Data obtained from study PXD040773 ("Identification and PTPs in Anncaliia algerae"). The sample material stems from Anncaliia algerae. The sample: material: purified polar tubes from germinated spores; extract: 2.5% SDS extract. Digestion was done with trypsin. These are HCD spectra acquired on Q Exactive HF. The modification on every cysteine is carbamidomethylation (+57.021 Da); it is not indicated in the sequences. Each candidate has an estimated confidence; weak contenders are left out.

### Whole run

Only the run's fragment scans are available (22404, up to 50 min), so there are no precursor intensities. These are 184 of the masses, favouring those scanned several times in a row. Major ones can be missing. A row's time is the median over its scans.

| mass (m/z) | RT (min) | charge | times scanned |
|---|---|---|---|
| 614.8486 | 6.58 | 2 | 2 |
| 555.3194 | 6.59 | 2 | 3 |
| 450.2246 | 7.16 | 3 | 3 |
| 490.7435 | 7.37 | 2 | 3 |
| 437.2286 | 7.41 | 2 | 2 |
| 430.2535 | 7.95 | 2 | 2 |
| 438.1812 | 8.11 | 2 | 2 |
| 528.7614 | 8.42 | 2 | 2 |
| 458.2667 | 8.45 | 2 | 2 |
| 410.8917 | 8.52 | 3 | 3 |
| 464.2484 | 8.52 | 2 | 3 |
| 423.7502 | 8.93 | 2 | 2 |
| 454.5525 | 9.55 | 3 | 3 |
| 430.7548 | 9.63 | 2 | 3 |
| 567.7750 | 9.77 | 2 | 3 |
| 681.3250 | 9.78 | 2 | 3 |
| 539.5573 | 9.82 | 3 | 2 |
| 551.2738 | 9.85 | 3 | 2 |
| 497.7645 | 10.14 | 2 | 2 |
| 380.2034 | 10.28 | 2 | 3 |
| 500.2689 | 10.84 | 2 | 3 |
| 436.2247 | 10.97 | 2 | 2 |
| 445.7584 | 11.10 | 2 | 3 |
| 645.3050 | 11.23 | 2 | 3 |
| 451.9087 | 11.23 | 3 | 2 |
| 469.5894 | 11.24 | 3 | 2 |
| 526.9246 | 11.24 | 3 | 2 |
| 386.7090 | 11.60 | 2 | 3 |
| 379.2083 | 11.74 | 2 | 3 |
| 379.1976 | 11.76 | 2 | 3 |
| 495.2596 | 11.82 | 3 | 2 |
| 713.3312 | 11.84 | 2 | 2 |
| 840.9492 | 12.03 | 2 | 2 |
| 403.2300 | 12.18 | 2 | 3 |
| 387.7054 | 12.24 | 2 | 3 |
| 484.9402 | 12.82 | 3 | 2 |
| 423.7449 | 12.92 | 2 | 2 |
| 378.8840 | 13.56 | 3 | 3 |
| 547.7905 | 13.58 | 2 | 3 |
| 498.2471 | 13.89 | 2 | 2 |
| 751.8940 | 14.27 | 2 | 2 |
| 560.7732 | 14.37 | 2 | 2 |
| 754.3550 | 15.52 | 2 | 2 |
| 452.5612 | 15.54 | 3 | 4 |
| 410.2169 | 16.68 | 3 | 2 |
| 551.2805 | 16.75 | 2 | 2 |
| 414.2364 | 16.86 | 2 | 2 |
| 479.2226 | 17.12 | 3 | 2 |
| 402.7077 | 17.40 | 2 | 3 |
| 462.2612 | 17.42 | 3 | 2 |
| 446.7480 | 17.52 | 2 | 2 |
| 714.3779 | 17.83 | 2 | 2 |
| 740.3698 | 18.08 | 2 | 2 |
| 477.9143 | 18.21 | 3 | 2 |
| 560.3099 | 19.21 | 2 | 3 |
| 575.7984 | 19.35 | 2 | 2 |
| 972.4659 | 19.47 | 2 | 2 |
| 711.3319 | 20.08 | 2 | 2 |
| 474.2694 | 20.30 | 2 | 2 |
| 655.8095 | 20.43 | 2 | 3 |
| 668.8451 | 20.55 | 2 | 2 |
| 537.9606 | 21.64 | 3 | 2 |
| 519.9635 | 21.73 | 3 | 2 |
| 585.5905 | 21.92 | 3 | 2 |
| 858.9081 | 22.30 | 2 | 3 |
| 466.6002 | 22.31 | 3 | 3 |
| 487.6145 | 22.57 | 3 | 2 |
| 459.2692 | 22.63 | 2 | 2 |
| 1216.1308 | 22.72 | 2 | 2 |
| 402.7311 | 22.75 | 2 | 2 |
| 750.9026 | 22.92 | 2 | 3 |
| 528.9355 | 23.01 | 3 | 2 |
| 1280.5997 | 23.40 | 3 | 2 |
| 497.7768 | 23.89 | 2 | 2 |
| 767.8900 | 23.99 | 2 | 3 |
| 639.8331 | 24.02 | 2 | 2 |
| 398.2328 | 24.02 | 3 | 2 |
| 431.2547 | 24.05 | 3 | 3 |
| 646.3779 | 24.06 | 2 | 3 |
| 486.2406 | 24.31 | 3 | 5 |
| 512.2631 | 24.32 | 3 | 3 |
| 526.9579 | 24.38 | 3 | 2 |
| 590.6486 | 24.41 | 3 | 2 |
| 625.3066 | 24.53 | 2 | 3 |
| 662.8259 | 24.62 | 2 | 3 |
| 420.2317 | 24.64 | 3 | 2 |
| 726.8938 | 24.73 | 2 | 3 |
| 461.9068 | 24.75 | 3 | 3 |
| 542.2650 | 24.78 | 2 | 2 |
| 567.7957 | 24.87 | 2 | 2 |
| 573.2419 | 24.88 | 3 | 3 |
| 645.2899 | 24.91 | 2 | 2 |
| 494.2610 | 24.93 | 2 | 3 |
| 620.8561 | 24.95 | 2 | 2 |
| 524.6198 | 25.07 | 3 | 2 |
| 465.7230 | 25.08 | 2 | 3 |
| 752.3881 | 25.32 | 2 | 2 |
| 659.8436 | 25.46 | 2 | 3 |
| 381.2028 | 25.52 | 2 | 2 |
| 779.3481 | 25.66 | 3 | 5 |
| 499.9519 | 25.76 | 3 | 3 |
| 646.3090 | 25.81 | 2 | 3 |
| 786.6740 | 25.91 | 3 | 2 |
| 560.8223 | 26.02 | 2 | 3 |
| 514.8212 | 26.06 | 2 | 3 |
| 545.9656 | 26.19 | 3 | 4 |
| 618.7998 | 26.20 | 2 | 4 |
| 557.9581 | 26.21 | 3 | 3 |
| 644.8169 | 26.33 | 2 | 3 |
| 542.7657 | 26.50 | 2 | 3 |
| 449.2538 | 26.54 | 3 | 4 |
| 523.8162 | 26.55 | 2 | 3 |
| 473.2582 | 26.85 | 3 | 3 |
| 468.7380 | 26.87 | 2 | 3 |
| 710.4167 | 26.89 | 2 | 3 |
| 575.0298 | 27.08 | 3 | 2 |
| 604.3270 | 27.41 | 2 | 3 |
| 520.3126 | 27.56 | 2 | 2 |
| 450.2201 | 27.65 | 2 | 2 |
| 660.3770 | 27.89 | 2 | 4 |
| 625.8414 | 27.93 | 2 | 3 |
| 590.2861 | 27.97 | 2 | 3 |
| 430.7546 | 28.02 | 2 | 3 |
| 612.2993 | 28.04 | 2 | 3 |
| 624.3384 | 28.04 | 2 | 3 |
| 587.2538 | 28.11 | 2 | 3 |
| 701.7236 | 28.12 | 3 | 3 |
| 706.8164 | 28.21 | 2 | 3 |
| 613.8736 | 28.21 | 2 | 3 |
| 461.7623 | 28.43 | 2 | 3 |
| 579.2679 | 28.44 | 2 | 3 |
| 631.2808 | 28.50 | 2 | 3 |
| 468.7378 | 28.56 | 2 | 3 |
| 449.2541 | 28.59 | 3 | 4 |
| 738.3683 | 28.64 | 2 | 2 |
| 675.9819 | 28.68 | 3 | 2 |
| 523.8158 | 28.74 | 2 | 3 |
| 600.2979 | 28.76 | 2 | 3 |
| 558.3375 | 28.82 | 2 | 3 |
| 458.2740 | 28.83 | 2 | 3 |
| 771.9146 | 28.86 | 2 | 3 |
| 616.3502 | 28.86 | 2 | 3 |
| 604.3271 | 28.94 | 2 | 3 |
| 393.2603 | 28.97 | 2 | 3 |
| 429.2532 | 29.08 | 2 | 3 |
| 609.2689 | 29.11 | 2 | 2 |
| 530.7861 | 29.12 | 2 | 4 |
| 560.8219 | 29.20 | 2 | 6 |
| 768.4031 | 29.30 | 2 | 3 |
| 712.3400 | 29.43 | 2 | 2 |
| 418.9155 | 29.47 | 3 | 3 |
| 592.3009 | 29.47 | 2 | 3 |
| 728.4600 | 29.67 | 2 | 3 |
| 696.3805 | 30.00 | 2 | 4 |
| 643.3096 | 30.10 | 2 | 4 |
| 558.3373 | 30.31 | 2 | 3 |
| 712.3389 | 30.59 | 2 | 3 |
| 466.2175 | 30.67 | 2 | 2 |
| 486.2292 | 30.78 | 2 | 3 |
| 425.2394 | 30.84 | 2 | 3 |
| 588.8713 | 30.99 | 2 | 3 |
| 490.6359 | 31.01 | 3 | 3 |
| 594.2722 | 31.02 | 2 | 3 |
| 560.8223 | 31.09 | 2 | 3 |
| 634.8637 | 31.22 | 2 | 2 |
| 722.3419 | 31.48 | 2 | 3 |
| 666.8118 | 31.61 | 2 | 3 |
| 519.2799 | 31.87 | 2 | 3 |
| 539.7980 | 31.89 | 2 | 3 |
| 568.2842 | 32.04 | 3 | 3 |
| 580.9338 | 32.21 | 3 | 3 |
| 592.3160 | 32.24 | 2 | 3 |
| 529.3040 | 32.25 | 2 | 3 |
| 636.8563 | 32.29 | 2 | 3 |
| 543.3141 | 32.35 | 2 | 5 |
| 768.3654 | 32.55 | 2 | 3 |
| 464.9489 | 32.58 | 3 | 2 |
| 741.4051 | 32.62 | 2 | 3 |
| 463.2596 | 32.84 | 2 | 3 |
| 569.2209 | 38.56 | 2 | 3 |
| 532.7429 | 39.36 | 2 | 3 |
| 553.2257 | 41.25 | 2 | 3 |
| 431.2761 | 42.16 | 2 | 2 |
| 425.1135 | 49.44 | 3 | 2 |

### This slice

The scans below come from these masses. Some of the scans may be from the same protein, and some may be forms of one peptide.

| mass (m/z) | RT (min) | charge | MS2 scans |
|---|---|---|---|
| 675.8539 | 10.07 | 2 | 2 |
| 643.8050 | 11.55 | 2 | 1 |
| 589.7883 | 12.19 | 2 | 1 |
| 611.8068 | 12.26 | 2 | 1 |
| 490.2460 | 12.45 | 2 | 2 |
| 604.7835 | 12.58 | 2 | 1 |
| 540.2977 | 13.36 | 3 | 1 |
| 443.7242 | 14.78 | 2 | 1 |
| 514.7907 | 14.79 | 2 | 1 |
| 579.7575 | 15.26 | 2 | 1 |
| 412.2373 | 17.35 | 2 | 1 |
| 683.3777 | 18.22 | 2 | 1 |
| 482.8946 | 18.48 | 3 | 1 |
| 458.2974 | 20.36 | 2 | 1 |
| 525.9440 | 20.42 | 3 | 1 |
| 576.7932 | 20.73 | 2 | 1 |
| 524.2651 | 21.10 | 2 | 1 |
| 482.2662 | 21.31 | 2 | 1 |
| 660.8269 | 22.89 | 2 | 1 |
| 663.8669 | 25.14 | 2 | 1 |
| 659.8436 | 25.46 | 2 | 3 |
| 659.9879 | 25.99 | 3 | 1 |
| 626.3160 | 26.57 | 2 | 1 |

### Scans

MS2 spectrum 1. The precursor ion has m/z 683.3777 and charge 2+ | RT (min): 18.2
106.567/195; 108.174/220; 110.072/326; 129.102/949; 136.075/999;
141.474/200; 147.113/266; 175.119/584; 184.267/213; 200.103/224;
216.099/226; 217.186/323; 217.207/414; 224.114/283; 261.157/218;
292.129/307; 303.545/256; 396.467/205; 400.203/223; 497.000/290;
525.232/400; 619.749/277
Fragment ions: nothing assigned
Sequences that fit: none found

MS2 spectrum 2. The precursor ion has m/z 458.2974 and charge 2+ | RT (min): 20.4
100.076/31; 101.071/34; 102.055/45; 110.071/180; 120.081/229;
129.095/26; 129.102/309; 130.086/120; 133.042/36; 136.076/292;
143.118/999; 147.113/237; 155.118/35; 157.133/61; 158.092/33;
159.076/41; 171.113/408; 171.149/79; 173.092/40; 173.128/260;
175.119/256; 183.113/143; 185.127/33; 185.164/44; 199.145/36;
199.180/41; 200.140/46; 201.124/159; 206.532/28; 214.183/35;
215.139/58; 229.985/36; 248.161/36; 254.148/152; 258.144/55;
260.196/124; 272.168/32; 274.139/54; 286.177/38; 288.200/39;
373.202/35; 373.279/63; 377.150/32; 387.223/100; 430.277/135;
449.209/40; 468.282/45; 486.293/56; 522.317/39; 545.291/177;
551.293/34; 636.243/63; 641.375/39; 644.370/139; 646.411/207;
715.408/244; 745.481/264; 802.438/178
Fragment ions: {"y1-H2O+": 129.102, "y1-NH3+": 130.086, "a2+": 143.118, "y1+": 147.113, "b2+": 171.113, "y2+": 260.196, "TTA internal": 274.139, "TAL internal": 286.177, "y3+": 373.279, "TTAL internal": 387.223, "y6+": 646.411, "y7+": 745.481}
Sequences that fit:
#1 AVVTTALIK: probable, 95%

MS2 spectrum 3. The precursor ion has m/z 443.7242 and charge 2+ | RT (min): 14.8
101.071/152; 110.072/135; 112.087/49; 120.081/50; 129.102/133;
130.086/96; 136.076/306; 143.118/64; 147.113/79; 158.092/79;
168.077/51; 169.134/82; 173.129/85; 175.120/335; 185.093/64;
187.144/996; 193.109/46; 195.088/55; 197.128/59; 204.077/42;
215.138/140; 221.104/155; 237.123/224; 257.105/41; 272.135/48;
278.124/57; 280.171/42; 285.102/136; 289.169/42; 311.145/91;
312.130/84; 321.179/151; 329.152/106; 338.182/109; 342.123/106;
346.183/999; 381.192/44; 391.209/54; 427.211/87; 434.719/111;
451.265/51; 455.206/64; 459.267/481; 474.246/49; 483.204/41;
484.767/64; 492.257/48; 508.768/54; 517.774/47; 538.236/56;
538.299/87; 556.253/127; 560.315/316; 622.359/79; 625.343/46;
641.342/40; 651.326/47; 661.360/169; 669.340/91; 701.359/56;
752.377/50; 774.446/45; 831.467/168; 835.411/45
Fragment ions: {"a1+": 101.071, "R-NH3 immonium": 112.087, "Y immonium": 136.076, "a2+": 158.092, "b2-H2O+": 168.077, "y1+": 175.120, "y2+": 338.182, "p-H2O++": 434.719, "y3+": 451.265, "y4+": 538.299, "y5+": 701.359}
Sequences that fit:
#1 QGYSIYR: secure, 99%

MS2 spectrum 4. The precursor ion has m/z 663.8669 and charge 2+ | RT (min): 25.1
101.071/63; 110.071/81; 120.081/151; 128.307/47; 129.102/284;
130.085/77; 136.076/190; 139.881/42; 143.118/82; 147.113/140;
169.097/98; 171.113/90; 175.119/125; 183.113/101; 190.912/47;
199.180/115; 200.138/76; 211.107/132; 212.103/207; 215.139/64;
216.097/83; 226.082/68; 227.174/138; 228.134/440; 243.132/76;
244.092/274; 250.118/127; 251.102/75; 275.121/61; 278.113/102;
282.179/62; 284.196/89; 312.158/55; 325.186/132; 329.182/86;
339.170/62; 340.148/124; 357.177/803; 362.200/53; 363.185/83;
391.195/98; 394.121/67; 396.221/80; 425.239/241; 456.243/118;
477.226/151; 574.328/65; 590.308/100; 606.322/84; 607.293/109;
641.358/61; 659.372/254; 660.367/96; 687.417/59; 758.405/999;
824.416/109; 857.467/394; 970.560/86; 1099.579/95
Fragment ions: {"y1-H2O+": 129.102, "y1-NH3+": 130.085, "y1+": 147.113, "PA internal": 169.097, "a2+": 200.138, "b2-NH3+": 211.107, "EI-CO internal": 215.139, "NE-CO internal": 216.097, "NE-H2O internal": 226.082, "b2+": 228.134, "EI internal": 243.132, "NE internal": 244.092, "PAL internal": 282.179, "a3+": 329.182, "b3-H2O+": 339.170, "b3-NH3+": 340.148, "b3+": 357.177, "y3+": 363.185, "PALN internal": 396.221, "NEIV internal": 456.243, "y4+": 477.226, "y5+": 590.308, "y7+": 758.405, "y8+": 857.467, "y9+": 970.560, "y10+": 1099.579}
Sequences that fit:
#1 INEIVPALNSEK: secure, 99%

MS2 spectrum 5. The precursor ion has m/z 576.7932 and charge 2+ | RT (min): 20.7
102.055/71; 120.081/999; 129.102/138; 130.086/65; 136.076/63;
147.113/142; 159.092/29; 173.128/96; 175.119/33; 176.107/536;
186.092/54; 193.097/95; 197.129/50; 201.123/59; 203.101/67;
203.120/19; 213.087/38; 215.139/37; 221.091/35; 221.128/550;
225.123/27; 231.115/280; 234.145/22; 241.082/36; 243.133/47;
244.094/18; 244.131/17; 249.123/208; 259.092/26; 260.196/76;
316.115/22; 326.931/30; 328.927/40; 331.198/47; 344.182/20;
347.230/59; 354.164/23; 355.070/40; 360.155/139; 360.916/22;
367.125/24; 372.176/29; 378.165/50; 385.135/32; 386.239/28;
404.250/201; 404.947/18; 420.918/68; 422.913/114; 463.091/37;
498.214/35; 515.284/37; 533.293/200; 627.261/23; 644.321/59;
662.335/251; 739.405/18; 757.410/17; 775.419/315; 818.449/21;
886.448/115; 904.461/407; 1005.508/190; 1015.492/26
Fragment ions: {"E immonium": 102.055, "F immonium": 120.081, "y1-H2O+": 129.102, "y1-NH3+": 130.086, "y1+": 147.113, "SL-CO internal": 173.128, "SL internal": 201.123, "EL-CO internal": 215.139, "a2+": 221.128, "EL-H2O internal": 225.123, "b2-H2O+": 231.115, "EE-H2O internal": 241.082, "EL internal": 243.133, "b2+": 249.123, "EE internal": 259.092, "y2+": 260.196, "EEG internal": 316.115, "TEL internal": 344.182, "y3+": 347.230, "ELE-H2O internal": 354.164, "b3-H2O+": 360.155, "ELE internal": 372.176, "b3+": 378.165, "y4-H2O+": 386.239, "y4+": 404.250, "y5-H2O+": 515.284, "y5+": 533.293, "y6-H2O+": 644.321, "y6+": 662.335, "y7-H2O+": 757.410, "y7+": 775.419, "y8-H2O+": 886.448, "y8+": 904.461, "y9+": 1005.508}
Sequences that fit:
#1 FTELEEGSLK: secure, 99%

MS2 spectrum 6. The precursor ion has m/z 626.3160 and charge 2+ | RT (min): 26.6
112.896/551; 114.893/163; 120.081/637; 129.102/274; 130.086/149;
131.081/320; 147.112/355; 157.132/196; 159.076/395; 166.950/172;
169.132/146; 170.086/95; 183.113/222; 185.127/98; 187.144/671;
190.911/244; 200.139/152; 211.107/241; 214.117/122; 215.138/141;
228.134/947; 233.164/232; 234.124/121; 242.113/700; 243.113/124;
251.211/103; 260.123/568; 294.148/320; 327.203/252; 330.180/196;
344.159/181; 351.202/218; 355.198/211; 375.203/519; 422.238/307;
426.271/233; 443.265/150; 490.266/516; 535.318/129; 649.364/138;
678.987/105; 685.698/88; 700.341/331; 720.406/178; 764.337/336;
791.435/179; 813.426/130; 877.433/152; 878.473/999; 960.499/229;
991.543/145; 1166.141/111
Fragment ions: {"F immonium": 120.081, "y1-H2O+": 129.102, "y1-NH3+": 130.086, "y1+": 147.112, "a2+": 200.139, "b2-NH3+": 211.107, "b2+": 228.134, "y2+": 294.148, "b3+": 375.203, "y4-CH4SO+": 426.271, "y4+": 490.266, "y6-CH4SO+": 700.341, "y6+": 764.337, "y7-CH4SO+": 813.426, "y7+": 877.433, "y8-CH4SO+": 960.499}
Sequences that fit:
#1 INFICNPVM(ox)K: secure, 99%

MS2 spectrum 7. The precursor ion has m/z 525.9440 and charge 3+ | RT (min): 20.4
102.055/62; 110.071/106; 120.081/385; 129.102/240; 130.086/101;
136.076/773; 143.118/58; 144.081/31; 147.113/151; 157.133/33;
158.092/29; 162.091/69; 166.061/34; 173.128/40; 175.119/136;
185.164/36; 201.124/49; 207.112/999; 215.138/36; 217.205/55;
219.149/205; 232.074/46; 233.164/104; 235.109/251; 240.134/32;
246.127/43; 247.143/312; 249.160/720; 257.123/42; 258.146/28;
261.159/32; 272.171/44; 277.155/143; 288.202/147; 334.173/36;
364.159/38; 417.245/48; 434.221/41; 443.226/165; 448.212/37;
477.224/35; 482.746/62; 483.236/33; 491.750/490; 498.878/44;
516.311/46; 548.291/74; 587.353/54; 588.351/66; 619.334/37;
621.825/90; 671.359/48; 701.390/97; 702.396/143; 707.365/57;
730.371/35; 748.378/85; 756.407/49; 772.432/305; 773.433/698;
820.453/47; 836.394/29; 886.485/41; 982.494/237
Fragment ions: {"E immonium": 102.055, "H immonium": 110.071, "F immonium": 120.081, "y1-H2O+": 129.102, "y1-NH3+": 130.086, "y1+": 147.113, "a2+": 207.112, "b2+": 235.109, "y2-H2O+": 258.146, "b3+": 334.173, "PHE internal": 364.159, "y7-H2O++": 434.221, "y7++": 443.226, "y8-H2O++": 482.746, "y8-NH3++": 483.236, "y8++": 491.750, "y9++": 548.291, "y5+": 619.334, "y10++": 621.825, "y11++": 671.359, "y6-H2O+": 730.371, "y6+": 748.378, "y8+": 982.494}
Sequences that fit:
#1 SFVFLPHETNKEK: secure, 99%

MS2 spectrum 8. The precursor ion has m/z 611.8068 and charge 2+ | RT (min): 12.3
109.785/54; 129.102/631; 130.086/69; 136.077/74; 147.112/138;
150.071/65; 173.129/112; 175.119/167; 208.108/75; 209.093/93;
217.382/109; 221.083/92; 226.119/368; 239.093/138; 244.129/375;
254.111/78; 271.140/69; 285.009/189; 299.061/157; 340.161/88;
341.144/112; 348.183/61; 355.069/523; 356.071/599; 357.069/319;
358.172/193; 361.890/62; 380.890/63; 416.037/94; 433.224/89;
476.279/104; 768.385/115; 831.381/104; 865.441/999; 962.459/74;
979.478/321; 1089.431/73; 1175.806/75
Fragment ions: {"Y immonium": 136.077, "y1+": 175.119, "b2-H2O+": 226.119, "b2+": 244.129, "b3-H2O+": 340.161, "b3-NH3+": 341.144, "b3+": 358.172, "y7++": 433.224, "y4+": 476.279, "y6+": 768.385, "y7+": 865.441, "y8-NH3+": 962.459, "y8+": 979.478}
Sequences that fit:
#1 DKNPYESTIR: secure, 99%

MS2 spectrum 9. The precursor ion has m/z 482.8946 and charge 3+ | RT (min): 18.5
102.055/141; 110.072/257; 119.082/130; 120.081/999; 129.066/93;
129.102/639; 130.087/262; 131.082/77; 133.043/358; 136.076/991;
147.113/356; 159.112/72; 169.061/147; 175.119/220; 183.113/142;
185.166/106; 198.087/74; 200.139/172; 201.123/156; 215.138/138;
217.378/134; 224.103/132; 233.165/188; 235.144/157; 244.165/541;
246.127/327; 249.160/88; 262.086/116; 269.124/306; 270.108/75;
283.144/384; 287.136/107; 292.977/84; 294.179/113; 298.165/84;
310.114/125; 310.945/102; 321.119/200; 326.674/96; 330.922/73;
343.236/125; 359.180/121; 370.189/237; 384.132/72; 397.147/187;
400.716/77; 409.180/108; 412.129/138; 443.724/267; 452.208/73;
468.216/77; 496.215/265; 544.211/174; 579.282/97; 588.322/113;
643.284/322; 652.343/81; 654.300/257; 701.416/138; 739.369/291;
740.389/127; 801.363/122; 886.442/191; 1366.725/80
Fragment ions: {"a1+": 102.055, "H immonium": 110.072, "F immonium": 120.081, "y1-H2O+": 129.102, "y1-NH3+": 130.087, "C(cam) immonium": 133.043, "y1+": 147.113, "b2-H2O+": 169.061, "y2+": 244.165, "b3-H2O+": 270.108, "y5++": 298.165, "GHD internal": 310.114, "y6++": 326.674, "y3+": 343.236, "y7++": 370.189, "SGHD internal": 397.147, "GHDV internal": 409.180, "y8++": 443.724, "y6+": 652.343, "y7+": 739.369, "y8+": 886.442}
Sequences that fit:
#1 EGTCIFSGHDVPK: secure, 99%

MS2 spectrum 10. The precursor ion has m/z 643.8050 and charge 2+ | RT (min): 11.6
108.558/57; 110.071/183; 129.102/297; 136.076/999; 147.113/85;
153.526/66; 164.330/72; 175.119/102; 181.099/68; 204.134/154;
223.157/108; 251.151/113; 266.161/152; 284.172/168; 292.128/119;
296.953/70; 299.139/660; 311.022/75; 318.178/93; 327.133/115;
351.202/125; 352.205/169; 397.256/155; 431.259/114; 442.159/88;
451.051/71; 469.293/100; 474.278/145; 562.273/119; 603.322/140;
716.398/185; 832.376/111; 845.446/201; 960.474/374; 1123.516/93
Fragment ions: {"y1-H2O+": 129.102, "Y immonium": 136.076, "y1+": 147.113, "a2+": 299.139, "b2+": 327.133, "b3+": 442.159, "y4+": 474.278, "y9++": 562.273, "y5+": 603.322, "y6+": 716.398, "y7+": 845.446, "y8+": 960.474}
Sequences that fit:
#1 YYDEIENGRK: secure, 99%

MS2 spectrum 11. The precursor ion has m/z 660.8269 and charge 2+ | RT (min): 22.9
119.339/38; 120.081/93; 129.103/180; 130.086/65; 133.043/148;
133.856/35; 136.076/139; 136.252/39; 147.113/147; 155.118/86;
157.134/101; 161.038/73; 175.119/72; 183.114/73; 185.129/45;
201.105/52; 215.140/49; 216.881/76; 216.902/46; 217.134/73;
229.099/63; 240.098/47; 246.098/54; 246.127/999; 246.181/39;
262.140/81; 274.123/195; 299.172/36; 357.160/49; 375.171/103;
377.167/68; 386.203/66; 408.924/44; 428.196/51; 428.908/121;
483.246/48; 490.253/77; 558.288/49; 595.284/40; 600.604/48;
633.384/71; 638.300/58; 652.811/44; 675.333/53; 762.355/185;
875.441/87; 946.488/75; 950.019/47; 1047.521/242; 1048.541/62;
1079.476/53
Fragment ions: {"y1-H2O+": 129.103, "y1-NH3+": 130.086, "a1+": 133.043, "y1+": 147.113, "AI-CO internal": 157.134, "AI internal": 185.129, "IT internal": 215.140, "a2+": 246.127, "y2+": 262.140, "b2+": 274.123, "NAI internal": 299.172, "b3-H2O+": 357.160, "b3+": 375.171, "y3+": 377.167, "AISN internal": 386.203, "b4-H2O+": 428.196, "y4+": 490.253, "y6+": 675.333, "y7+": 762.355, "y8+": 875.441, "y9+": 946.488}
Sequences that fit:
#1 CITAISNAIDDK: secure, 99%

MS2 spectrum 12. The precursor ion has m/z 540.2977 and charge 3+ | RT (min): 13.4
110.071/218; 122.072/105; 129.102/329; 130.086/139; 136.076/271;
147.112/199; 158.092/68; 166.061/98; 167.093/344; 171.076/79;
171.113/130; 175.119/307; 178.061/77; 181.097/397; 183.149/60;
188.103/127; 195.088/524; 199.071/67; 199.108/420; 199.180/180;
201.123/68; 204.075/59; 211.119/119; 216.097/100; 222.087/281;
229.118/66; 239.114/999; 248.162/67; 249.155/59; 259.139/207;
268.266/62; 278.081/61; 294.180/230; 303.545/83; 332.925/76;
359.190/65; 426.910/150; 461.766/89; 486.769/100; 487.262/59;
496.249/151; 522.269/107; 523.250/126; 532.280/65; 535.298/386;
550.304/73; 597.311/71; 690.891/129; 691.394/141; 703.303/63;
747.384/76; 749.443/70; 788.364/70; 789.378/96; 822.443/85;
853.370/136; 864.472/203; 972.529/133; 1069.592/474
Fragment ions: {"H immonium": 110.071, "y1-H2O+": 129.102, "y1-NH3+": 130.086, "y1+": 147.112, "a2+": 211.119, "b2+": 239.114, "y2+": 248.162, "y3-NH3+": 359.190, "y8++": 486.769, "b5-H2O+": 532.280, "y9++": 535.298, "b5+": 550.304, "y12++": 690.891, "y12++ iso1": 691.394, "y6+": 747.384, "y8+": 972.529, "y9+": 1069.592}
Sequences that fit:
#1 THPTIPPKELEQTK: probable, 90%

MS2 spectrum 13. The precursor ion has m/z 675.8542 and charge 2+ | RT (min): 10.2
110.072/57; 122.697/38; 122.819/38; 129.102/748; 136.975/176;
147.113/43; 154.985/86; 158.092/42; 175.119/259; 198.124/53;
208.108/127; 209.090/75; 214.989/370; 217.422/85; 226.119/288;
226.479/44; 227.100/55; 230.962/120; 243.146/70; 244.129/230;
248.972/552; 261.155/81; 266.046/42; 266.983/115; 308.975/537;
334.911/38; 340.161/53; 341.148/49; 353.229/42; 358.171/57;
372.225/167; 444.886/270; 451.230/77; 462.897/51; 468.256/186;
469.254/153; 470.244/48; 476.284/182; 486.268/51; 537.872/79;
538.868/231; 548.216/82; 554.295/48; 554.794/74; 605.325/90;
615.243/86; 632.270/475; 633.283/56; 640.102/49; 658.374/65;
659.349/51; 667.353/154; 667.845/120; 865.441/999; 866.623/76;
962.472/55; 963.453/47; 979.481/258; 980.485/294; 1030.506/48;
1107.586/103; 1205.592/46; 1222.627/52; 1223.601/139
Compared with scan 8, this peptide measures about 128.09 Da heavier. Recurring here: that scan's y1+, y4+, y7+ and y8+. Moved by the same mass: scan 8's b2+ to 372.225 (b3+ here), b3+ to 486.268 (b4+ here).
Fragment ions: {"y1-NH3+": 158.092, "y1+": 175.119, "b2-H2O+": 226.119, "b2-NH3+": 227.100, "b2+": 244.129, "DKN internal": 358.171, "b3+": 372.225, "b4-H2O+": 468.256, "y4+": 476.284, "b4+": 486.268, "y9++": 554.295, "y5+": 605.325, "p-NH3++": 667.353, "y7+": 865.441, "b8+": 962.472, "y8+": 979.481, "y8+ iso1": 980.485, "y9+": 1107.586, "y10-NH3+": 1205.592, "y10+": 1222.627}
Sequences that fit:
#1 KDKNPYESTIR: secure, 99%

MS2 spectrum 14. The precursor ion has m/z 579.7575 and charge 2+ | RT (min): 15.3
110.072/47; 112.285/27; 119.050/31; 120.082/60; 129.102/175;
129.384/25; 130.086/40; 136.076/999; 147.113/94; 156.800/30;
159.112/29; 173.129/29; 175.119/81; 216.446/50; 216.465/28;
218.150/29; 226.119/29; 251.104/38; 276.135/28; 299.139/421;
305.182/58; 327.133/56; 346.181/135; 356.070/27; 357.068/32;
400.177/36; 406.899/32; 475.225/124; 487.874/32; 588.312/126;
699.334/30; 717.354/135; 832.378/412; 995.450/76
Against scan 10, the neutral mass is about 128.09 Da lighter. Shared peaks include scan 10's b2+. Moved by the same mass: that scan's y4+ to 346.181 (y3+ here), y5+ to 475.225 (y4+ here), y6+ to 588.312 (y5+ here), y7+ to 717.354 (y6+ here), y8+ to 832.378 (y7+ here).
Fragment ions: {"Y immonium": 136.076, "y1+": 175.119, "a2+": 299.139, "b2+": 327.133, "y3+": 346.181, "y4+": 475.225, "y5+": 588.312, "y6-H2O+": 699.334, "y6+": 717.354, "y7+": 832.378, "y8+": 995.450}
Sequences that fit:
#1 YYDEIENGR: secure, 99%

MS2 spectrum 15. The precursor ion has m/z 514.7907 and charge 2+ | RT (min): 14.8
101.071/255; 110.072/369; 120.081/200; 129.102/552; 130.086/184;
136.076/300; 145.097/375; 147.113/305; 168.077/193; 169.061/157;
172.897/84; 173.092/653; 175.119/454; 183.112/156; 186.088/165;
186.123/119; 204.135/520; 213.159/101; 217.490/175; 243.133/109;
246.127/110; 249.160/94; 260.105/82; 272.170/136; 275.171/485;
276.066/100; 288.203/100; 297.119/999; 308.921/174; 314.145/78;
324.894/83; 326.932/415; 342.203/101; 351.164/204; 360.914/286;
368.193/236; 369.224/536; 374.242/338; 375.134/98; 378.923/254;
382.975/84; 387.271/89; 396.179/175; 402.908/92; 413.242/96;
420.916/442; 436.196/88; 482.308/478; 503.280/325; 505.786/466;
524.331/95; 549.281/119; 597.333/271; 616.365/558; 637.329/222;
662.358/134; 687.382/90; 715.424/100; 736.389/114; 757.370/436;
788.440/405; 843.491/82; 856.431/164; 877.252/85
Fragment ions: {"a1+": 101.071, "y1-H2O+": 129.102, "y1-NH3+": 130.086, "y1+": 147.113, "b2-H2O+": 168.077, "b2-NH3+": 169.061, "b2+": 186.088, "y2-H2O+": 186.123, "y2+": 204.135, "y3+": 275.171, "b3-NH3+": 297.119, "b3+": 314.145, "VLE internal": 342.203, "y4+": 374.242, "y8-H2O++": 413.242, "y5+": 503.280, "p-H2O++": 505.786, "y6+": 616.365, "b6-H2O+": 637.329, "y7+": 715.424, "b7-H2O+": 736.389, "y8+": 843.491}
Sequences that fit:
#1 QGQVLEVAGK: secure, 99%

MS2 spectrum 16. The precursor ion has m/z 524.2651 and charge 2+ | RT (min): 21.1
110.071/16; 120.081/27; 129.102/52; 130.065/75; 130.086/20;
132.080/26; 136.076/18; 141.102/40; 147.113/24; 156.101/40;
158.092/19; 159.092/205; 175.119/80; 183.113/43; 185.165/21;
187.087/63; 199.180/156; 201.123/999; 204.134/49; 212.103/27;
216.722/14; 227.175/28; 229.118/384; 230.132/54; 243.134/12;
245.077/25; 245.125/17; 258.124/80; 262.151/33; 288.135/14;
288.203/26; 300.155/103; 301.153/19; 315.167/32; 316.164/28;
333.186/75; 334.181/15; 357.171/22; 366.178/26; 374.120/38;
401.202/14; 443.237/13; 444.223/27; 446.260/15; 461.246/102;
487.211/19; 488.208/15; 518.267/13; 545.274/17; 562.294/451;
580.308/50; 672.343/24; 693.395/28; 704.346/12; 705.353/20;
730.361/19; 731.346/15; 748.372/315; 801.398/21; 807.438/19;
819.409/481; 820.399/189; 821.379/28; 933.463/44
Fragment ions: {"y1-NH3+": 158.092, "W immonium": 159.092, "y1+": 175.119, "a2+": 201.123, "b2+": 229.118, "y2-NH3+": 245.125, "AW internal": 258.124, "y2+": 262.151, "WT internal": 288.135, "b3+": 300.155, "y3-NH3+": 316.164, "y3+": 333.186, "y6-NH3++": 366.178, "y7-H2O++": 401.202, "y4-H2O+": 443.237, "y4-NH3+": 444.223, "y4+": 461.246, "y5+": 562.294, "y6-H2O+": 730.361, "y6-NH3+": 731.346, "y6+": 748.372, "y7-H2O+": 801.398, "y7+": 819.409}
Sequences that fit:
#1 DIAWTQASR: secure, 99%

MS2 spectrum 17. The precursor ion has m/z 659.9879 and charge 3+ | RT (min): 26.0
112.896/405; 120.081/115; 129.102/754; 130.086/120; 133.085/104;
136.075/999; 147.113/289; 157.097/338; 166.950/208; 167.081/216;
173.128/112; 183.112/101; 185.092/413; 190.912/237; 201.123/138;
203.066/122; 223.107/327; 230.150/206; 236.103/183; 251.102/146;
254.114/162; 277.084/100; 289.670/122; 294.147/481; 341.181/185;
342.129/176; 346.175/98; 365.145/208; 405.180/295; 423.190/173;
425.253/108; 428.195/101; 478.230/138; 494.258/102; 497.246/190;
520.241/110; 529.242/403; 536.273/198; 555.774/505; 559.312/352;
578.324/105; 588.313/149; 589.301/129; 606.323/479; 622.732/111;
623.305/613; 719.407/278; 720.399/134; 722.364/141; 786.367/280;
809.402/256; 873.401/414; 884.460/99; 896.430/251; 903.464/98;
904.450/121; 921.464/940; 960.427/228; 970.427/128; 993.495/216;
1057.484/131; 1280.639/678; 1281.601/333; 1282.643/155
Fragment ions: {"y1-H2O+": 129.102, "y1-NH3+": 130.086, "Y immonium": 136.075, "y1+": 147.113, "PS-CO internal": 157.097, "PS-H2O internal": 167.081, "LS-CO internal": 173.128, "LS-H2O internal": 183.112, "PS internal": 185.092, "LS internal": 201.123, "SD internal": 203.066, "SY-CO internal": 223.107, "y2-CH4SO+": 230.150, "SY internal": 251.102, "EM(ox) internal": 277.084, "y2+": 294.147, "NSY internal": 365.145, "y3-H2O+": 405.180, "y3+": 423.190, "b4-H2O+": 425.253, "y7-H2O++": 428.195, "INSY internal": 478.230, "y9-CH4SO++": 497.246, "y9-H2O++": 520.241, "y9++": 529.242, "y4+": 536.273, "a5+": 578.324, "b5-H2O+": 588.313, "b5-NH3+": 589.301, "b5+": 606.323, "y5+": 623.305, "b6+": 719.407, "y6+": 786.367, "y7-CH4SO+": 809.402, "y7+": 873.401, "y8-CH4SO+": 896.430, "b8+": 921.464, "y8+": 960.427, "y9+": 1057.484}
Sequences that fit:
#1 KINSYLSDPSSYSLEM(ox)K: secure, 99%

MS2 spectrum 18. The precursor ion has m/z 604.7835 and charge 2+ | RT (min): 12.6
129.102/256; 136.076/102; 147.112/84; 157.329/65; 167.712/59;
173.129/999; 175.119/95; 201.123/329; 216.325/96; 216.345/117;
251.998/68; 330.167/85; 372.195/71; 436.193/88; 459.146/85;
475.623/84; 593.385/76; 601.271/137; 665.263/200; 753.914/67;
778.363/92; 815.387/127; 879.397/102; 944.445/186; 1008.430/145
Fragment ions: {"a2+": 173.129, "y1+": 175.119, "b2+": 201.123, "b3+": 330.167, "y3+": 436.193, "y5-CH4SO+": 601.271, "y5+": 665.263, "y6+": 778.363, "y7+": 879.397, "y8-CH4SO+": 944.445, "y8+": 1008.430}
Sequences that fit:
#1 SIETINDNM(ox)R: probable, 95%

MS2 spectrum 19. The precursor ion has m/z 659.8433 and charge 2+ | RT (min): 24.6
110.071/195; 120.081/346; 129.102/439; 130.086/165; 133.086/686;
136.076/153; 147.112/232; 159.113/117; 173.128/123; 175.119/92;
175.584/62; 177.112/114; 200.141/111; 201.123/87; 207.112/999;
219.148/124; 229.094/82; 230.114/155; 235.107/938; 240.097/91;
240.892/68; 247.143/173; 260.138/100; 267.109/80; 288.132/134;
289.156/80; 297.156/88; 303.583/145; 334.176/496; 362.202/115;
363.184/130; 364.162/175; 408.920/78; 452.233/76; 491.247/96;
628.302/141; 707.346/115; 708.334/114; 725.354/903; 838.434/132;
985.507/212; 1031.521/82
Against scan 7, the neutral mass is about 257.14 Da lighter. The peaks in common include that scan's b2+, b3+ and y1+. Shifted by that mass, divided by the ion's charge: that scan's y5+ to 362.202 (y3+ here), y6+ to 491.247 (y4+ here), y8+ to 725.354 (y6+ here), y8++ to 363.184 (y6++ here).
Fragment ions: {"H immonium": 110.071, "F immonium": 120.081, "y1-H2O+": 129.102, "y1-NH3+": 130.086, "y1+": 147.112, "a2+": 207.112, "FV-CO internal": 219.148, "b2+": 235.107, "FV internal": 247.143, "HE internal": 267.109, "b3+": 334.176, "y3+": 362.202, "y6++": 363.184, "PHE internal": 364.162, "y4+": 491.247, "y5+": 628.302, "y6-H2O+": 707.346, "y6-NH3+": 708.334, "y6+": 725.354, "y7+": 838.434, "y8+": 985.507}
Sequences that fit:
#1 SFVFLPHETNK: secure, 99%

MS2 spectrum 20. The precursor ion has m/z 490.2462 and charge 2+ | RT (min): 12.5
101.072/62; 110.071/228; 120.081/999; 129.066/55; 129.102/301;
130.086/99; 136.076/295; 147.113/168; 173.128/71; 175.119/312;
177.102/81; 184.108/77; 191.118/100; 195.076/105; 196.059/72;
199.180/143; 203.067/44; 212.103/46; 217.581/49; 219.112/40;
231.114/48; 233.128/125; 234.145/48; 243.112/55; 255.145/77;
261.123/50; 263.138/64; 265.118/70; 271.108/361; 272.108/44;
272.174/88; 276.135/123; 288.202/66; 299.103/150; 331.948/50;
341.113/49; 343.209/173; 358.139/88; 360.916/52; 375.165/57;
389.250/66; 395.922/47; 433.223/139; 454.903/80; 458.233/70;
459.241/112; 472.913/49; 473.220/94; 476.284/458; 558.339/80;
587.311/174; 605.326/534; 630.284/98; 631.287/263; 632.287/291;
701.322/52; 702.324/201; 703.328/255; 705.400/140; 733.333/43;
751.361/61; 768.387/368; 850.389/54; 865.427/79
Relative to scan 8, this peptide measures about 243.12 Da lighter. Shared peaks include that scan's y1+, y4+, y6+ and y7++.
Fragment ions: {"Y immonium": 136.076, "y1+": 175.119, "a2+": 184.108, "b2-NH3+": 195.076, "b2+": 212.103, "y2+": 288.202, "b3-NH3+": 358.139, "b3+": 375.165, "y3+": 389.250, "y7++": 433.223, "y4+": 476.284, "y5-H2O+": 587.311, "y5+": 605.326, "y6-NH3+": 751.361, "y6+": 768.387}
Sequences that fit:
#1 NPYESTIR: secure, 99%

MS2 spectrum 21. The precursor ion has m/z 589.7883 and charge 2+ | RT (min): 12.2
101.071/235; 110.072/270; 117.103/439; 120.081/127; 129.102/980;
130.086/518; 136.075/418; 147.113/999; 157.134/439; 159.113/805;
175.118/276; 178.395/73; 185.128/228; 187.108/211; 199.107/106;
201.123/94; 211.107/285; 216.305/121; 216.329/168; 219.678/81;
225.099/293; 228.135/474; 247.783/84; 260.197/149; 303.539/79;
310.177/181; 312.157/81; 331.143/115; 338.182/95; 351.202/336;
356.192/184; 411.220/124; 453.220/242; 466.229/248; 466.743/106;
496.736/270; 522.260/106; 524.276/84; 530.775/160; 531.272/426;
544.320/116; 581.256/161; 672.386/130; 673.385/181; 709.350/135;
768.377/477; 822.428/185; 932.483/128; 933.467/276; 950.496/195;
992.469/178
Fragment ions: {"H immonium": 110.072, "y1-H2O+": 129.102, "y1-NH3+": 130.086, "Y immonium": 136.075, "y1+": 147.113, "a2+": 159.113, "b2+": 187.108, "y2+": 310.177, "SHL internal": 338.182, "y3+": 411.220, "y7++": 453.220, "y8++": 496.736, "b5+": 524.276, "y6+": 768.377, "y8+": 992.469}
Sequences that fit:
#1 SVSHLEDTYK: secure, 99%

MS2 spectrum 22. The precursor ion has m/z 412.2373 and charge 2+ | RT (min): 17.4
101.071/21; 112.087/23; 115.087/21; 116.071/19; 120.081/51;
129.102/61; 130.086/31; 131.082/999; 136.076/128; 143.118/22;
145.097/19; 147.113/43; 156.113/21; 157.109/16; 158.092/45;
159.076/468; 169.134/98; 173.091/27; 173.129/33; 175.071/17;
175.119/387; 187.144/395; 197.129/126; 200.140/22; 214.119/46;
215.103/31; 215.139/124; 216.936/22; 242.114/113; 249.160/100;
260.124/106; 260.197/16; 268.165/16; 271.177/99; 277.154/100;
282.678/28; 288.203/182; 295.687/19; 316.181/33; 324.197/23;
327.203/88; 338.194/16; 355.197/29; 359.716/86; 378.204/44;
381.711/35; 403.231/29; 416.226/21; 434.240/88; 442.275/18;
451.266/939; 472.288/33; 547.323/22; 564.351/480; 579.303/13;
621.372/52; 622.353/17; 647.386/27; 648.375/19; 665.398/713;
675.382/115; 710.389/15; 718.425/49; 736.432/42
Fragment ions: {"R-NH3 immonium": 112.087, "a2+": 131.082, "Y immonium": 136.076, "AT-CO internal": 145.097, "y1-H2O+": 157.109, "y1-NH3+": 158.092, "b2+": 159.076, "AT internal": 173.091, "y1+": 175.119, "TL-CO internal": 187.144, "TL-H2O internal": 197.129, "TL internal": 215.139, "b3-H2O+": 242.114, "LY-CO internal": 249.160, "b3+": 260.124, "y2-NH3+": 271.177, "LY internal": 277.154, "y4++": 282.678, "y2+": 288.203, "y5-H2O++": 324.197, "b4-H2O+": 355.197, "y6-H2O++": 359.716, "TLY internal": 378.204, "p-H2O++": 403.231, "y3-NH3+": 434.240, "y3+": 451.266, "y4-NH3+": 547.323, "y4+": 564.351, "y5-H2O+": 647.386, "y5-NH3+": 648.375, "y5+": 665.398, "y6-H2O+": 718.425, "y6+": 736.432}
Sequences that fit:
#1 SATLYLR: secure, 99%

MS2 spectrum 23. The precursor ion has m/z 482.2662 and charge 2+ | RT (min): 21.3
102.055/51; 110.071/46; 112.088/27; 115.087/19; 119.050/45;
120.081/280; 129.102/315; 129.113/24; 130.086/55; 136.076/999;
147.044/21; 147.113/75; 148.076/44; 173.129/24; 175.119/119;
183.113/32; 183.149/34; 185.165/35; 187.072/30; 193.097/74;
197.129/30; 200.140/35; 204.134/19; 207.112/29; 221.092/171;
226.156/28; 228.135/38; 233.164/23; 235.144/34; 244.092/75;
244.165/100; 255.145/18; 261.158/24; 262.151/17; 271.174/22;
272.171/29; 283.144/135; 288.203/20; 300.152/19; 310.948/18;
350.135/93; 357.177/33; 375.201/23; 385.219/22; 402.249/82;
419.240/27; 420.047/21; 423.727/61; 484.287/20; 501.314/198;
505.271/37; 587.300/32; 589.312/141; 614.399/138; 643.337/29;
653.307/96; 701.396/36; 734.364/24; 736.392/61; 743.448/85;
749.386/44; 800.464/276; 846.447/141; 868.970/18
Fragment ions: {"E immonium": 102.055, "R-NH3 immonium": 112.088, "R immonium": 129.113, "Y immonium": 136.076, "y1+": 175.119, "GE internal": 187.072, "a2+": 193.097, "NI-CO internal": 200.140, "b2+": 221.092, "NI internal": 228.135, "y2-NH3+": 271.174, "y2+": 288.203, "b3+": 350.135, "y3-NH3+": 385.219, "y3+": 402.249, "y4-NH3+": 484.287, "y4+": 501.314, "y5+": 614.399, "y6+": 743.448, "y7+": 800.464}
Sequences that fit:
#1 YGEIVNIR: secure, 99%

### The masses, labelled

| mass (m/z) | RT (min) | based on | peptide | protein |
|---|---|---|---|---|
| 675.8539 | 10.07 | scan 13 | KDKNPYESTIR | Rab-GAP TBC domain-containing protein (A0A059F587) |
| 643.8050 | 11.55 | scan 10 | YYDEIENGRK | Rab-GAP TBC domain-containing protein (A0A059F587) |
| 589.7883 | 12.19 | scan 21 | SVSHLEDTYK | Rab-GAP TBC domain-containing protein (A0A059F587) |
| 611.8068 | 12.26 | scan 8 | DKNPYESTIR | Rab-GAP TBC domain-containing protein (A0A059F587) |
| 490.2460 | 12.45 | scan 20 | NPYESTIR | Rab-GAP TBC domain-containing protein (A0A059F587) |
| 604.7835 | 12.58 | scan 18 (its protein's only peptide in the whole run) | SIETINDNM(ox)R | CAP-Gly domain-containing protein (A0A059F022) (rests on one peptide) |
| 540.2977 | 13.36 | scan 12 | THPTIPPKELEQTK | CAAX prenyl protease (A0A059EYX7) |
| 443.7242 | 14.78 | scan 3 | QGYSIYR | Ribosomal protein L15 (A0A059F1H3) |
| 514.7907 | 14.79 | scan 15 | QGQVLEVAGK | Vacuolar proton pump subunit B (A0A059EY05) |
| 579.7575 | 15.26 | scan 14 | YYDEIENGR | Rab-GAP TBC domain-containing protein (A0A059F587) |
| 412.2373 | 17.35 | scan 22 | SATLYLR | Ribosomal protein L15 (A0A059F1H3) |
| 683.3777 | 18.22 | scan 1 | not assigned | - |
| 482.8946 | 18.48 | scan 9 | EGTCIFSGHDVPK | Large ribosomal subunit protein eL24-related N-terminal domain-containing protein (A0A059EVZ6) |
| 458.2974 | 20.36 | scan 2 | AVVTTALIK | Uncharacterized protein (A0A059F4B7) |
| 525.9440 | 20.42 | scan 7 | SFVFLPHETNKEK | Rab-GAP TBC domain-containing protein (A0A059F587) |
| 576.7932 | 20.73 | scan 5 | FTELEEGSLK | CAAX prenyl protease (A0A059EYX7) |
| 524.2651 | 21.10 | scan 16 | DIAWTQASR | Large ribosomal subunit protein eL24-related N-terminal domain-containing protein (A0A059EVZ6) |
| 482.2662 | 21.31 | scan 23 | YGEIVNIR | Vacuolar proton pump subunit B (A0A059EY05) |
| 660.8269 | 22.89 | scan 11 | CITAISNAIDDK | Rab-GAP TBC domain-containing protein (A0A059F587) |
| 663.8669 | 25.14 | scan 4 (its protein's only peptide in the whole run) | INEIVPALNSEK | tRNA-binding domain-containing protein (A0A059F2D2) (rests on one peptide) |
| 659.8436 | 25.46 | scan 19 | SFVFLPHETNK | Rab-GAP TBC domain-containing protein (A0A059F587) |
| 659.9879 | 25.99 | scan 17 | KINSYLSDPSSYSLEM(ox)K | CAAX prenyl protease (A0A059EYX7) |
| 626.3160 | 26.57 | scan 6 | INFICNPVM(ox)K | Ribosomal protein L15 (A0A059F1H3) |

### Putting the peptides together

- Scans 3, 6 and 22: 3 peptides of Ribosomal protein L15 (H312_01557, A0A059F1H3). These scans cover residues 2-8, 57-63 and 148-157 of its 204 residues.
- Scans 5, 12 and 17: 3 peptides of CAAX prenyl protease (H312_02642, A0A059EYX7). These scans cover residues 36-49, 195-204 and 213-229 of its 465 residues.
- Scans 7, 8, 10, 11, 13, 14, 19, 20 and 21: 9 peptides of Rab-GAP TBC domain-containing protein (H312_00421, A0A059F587). These scans cover residues 41-51, 57-69, 159-170, 219-228 and 248-257 of its 317 residues.
- Scans 9 and 16: 2 peptides of Large ribosomal subunit protein eL24-related N-terminal domain-containing protein (H312_03569, A0A059EVZ6). These scans cover residues 4-16 and 49-57 of its 122 residues.
- Scans 15 and 23: 2 peptides of Vacuolar proton pump subunit B (H312_03044, A0A059EY05). These scans cover residues 37-44 and 52-61 of its 482 residues.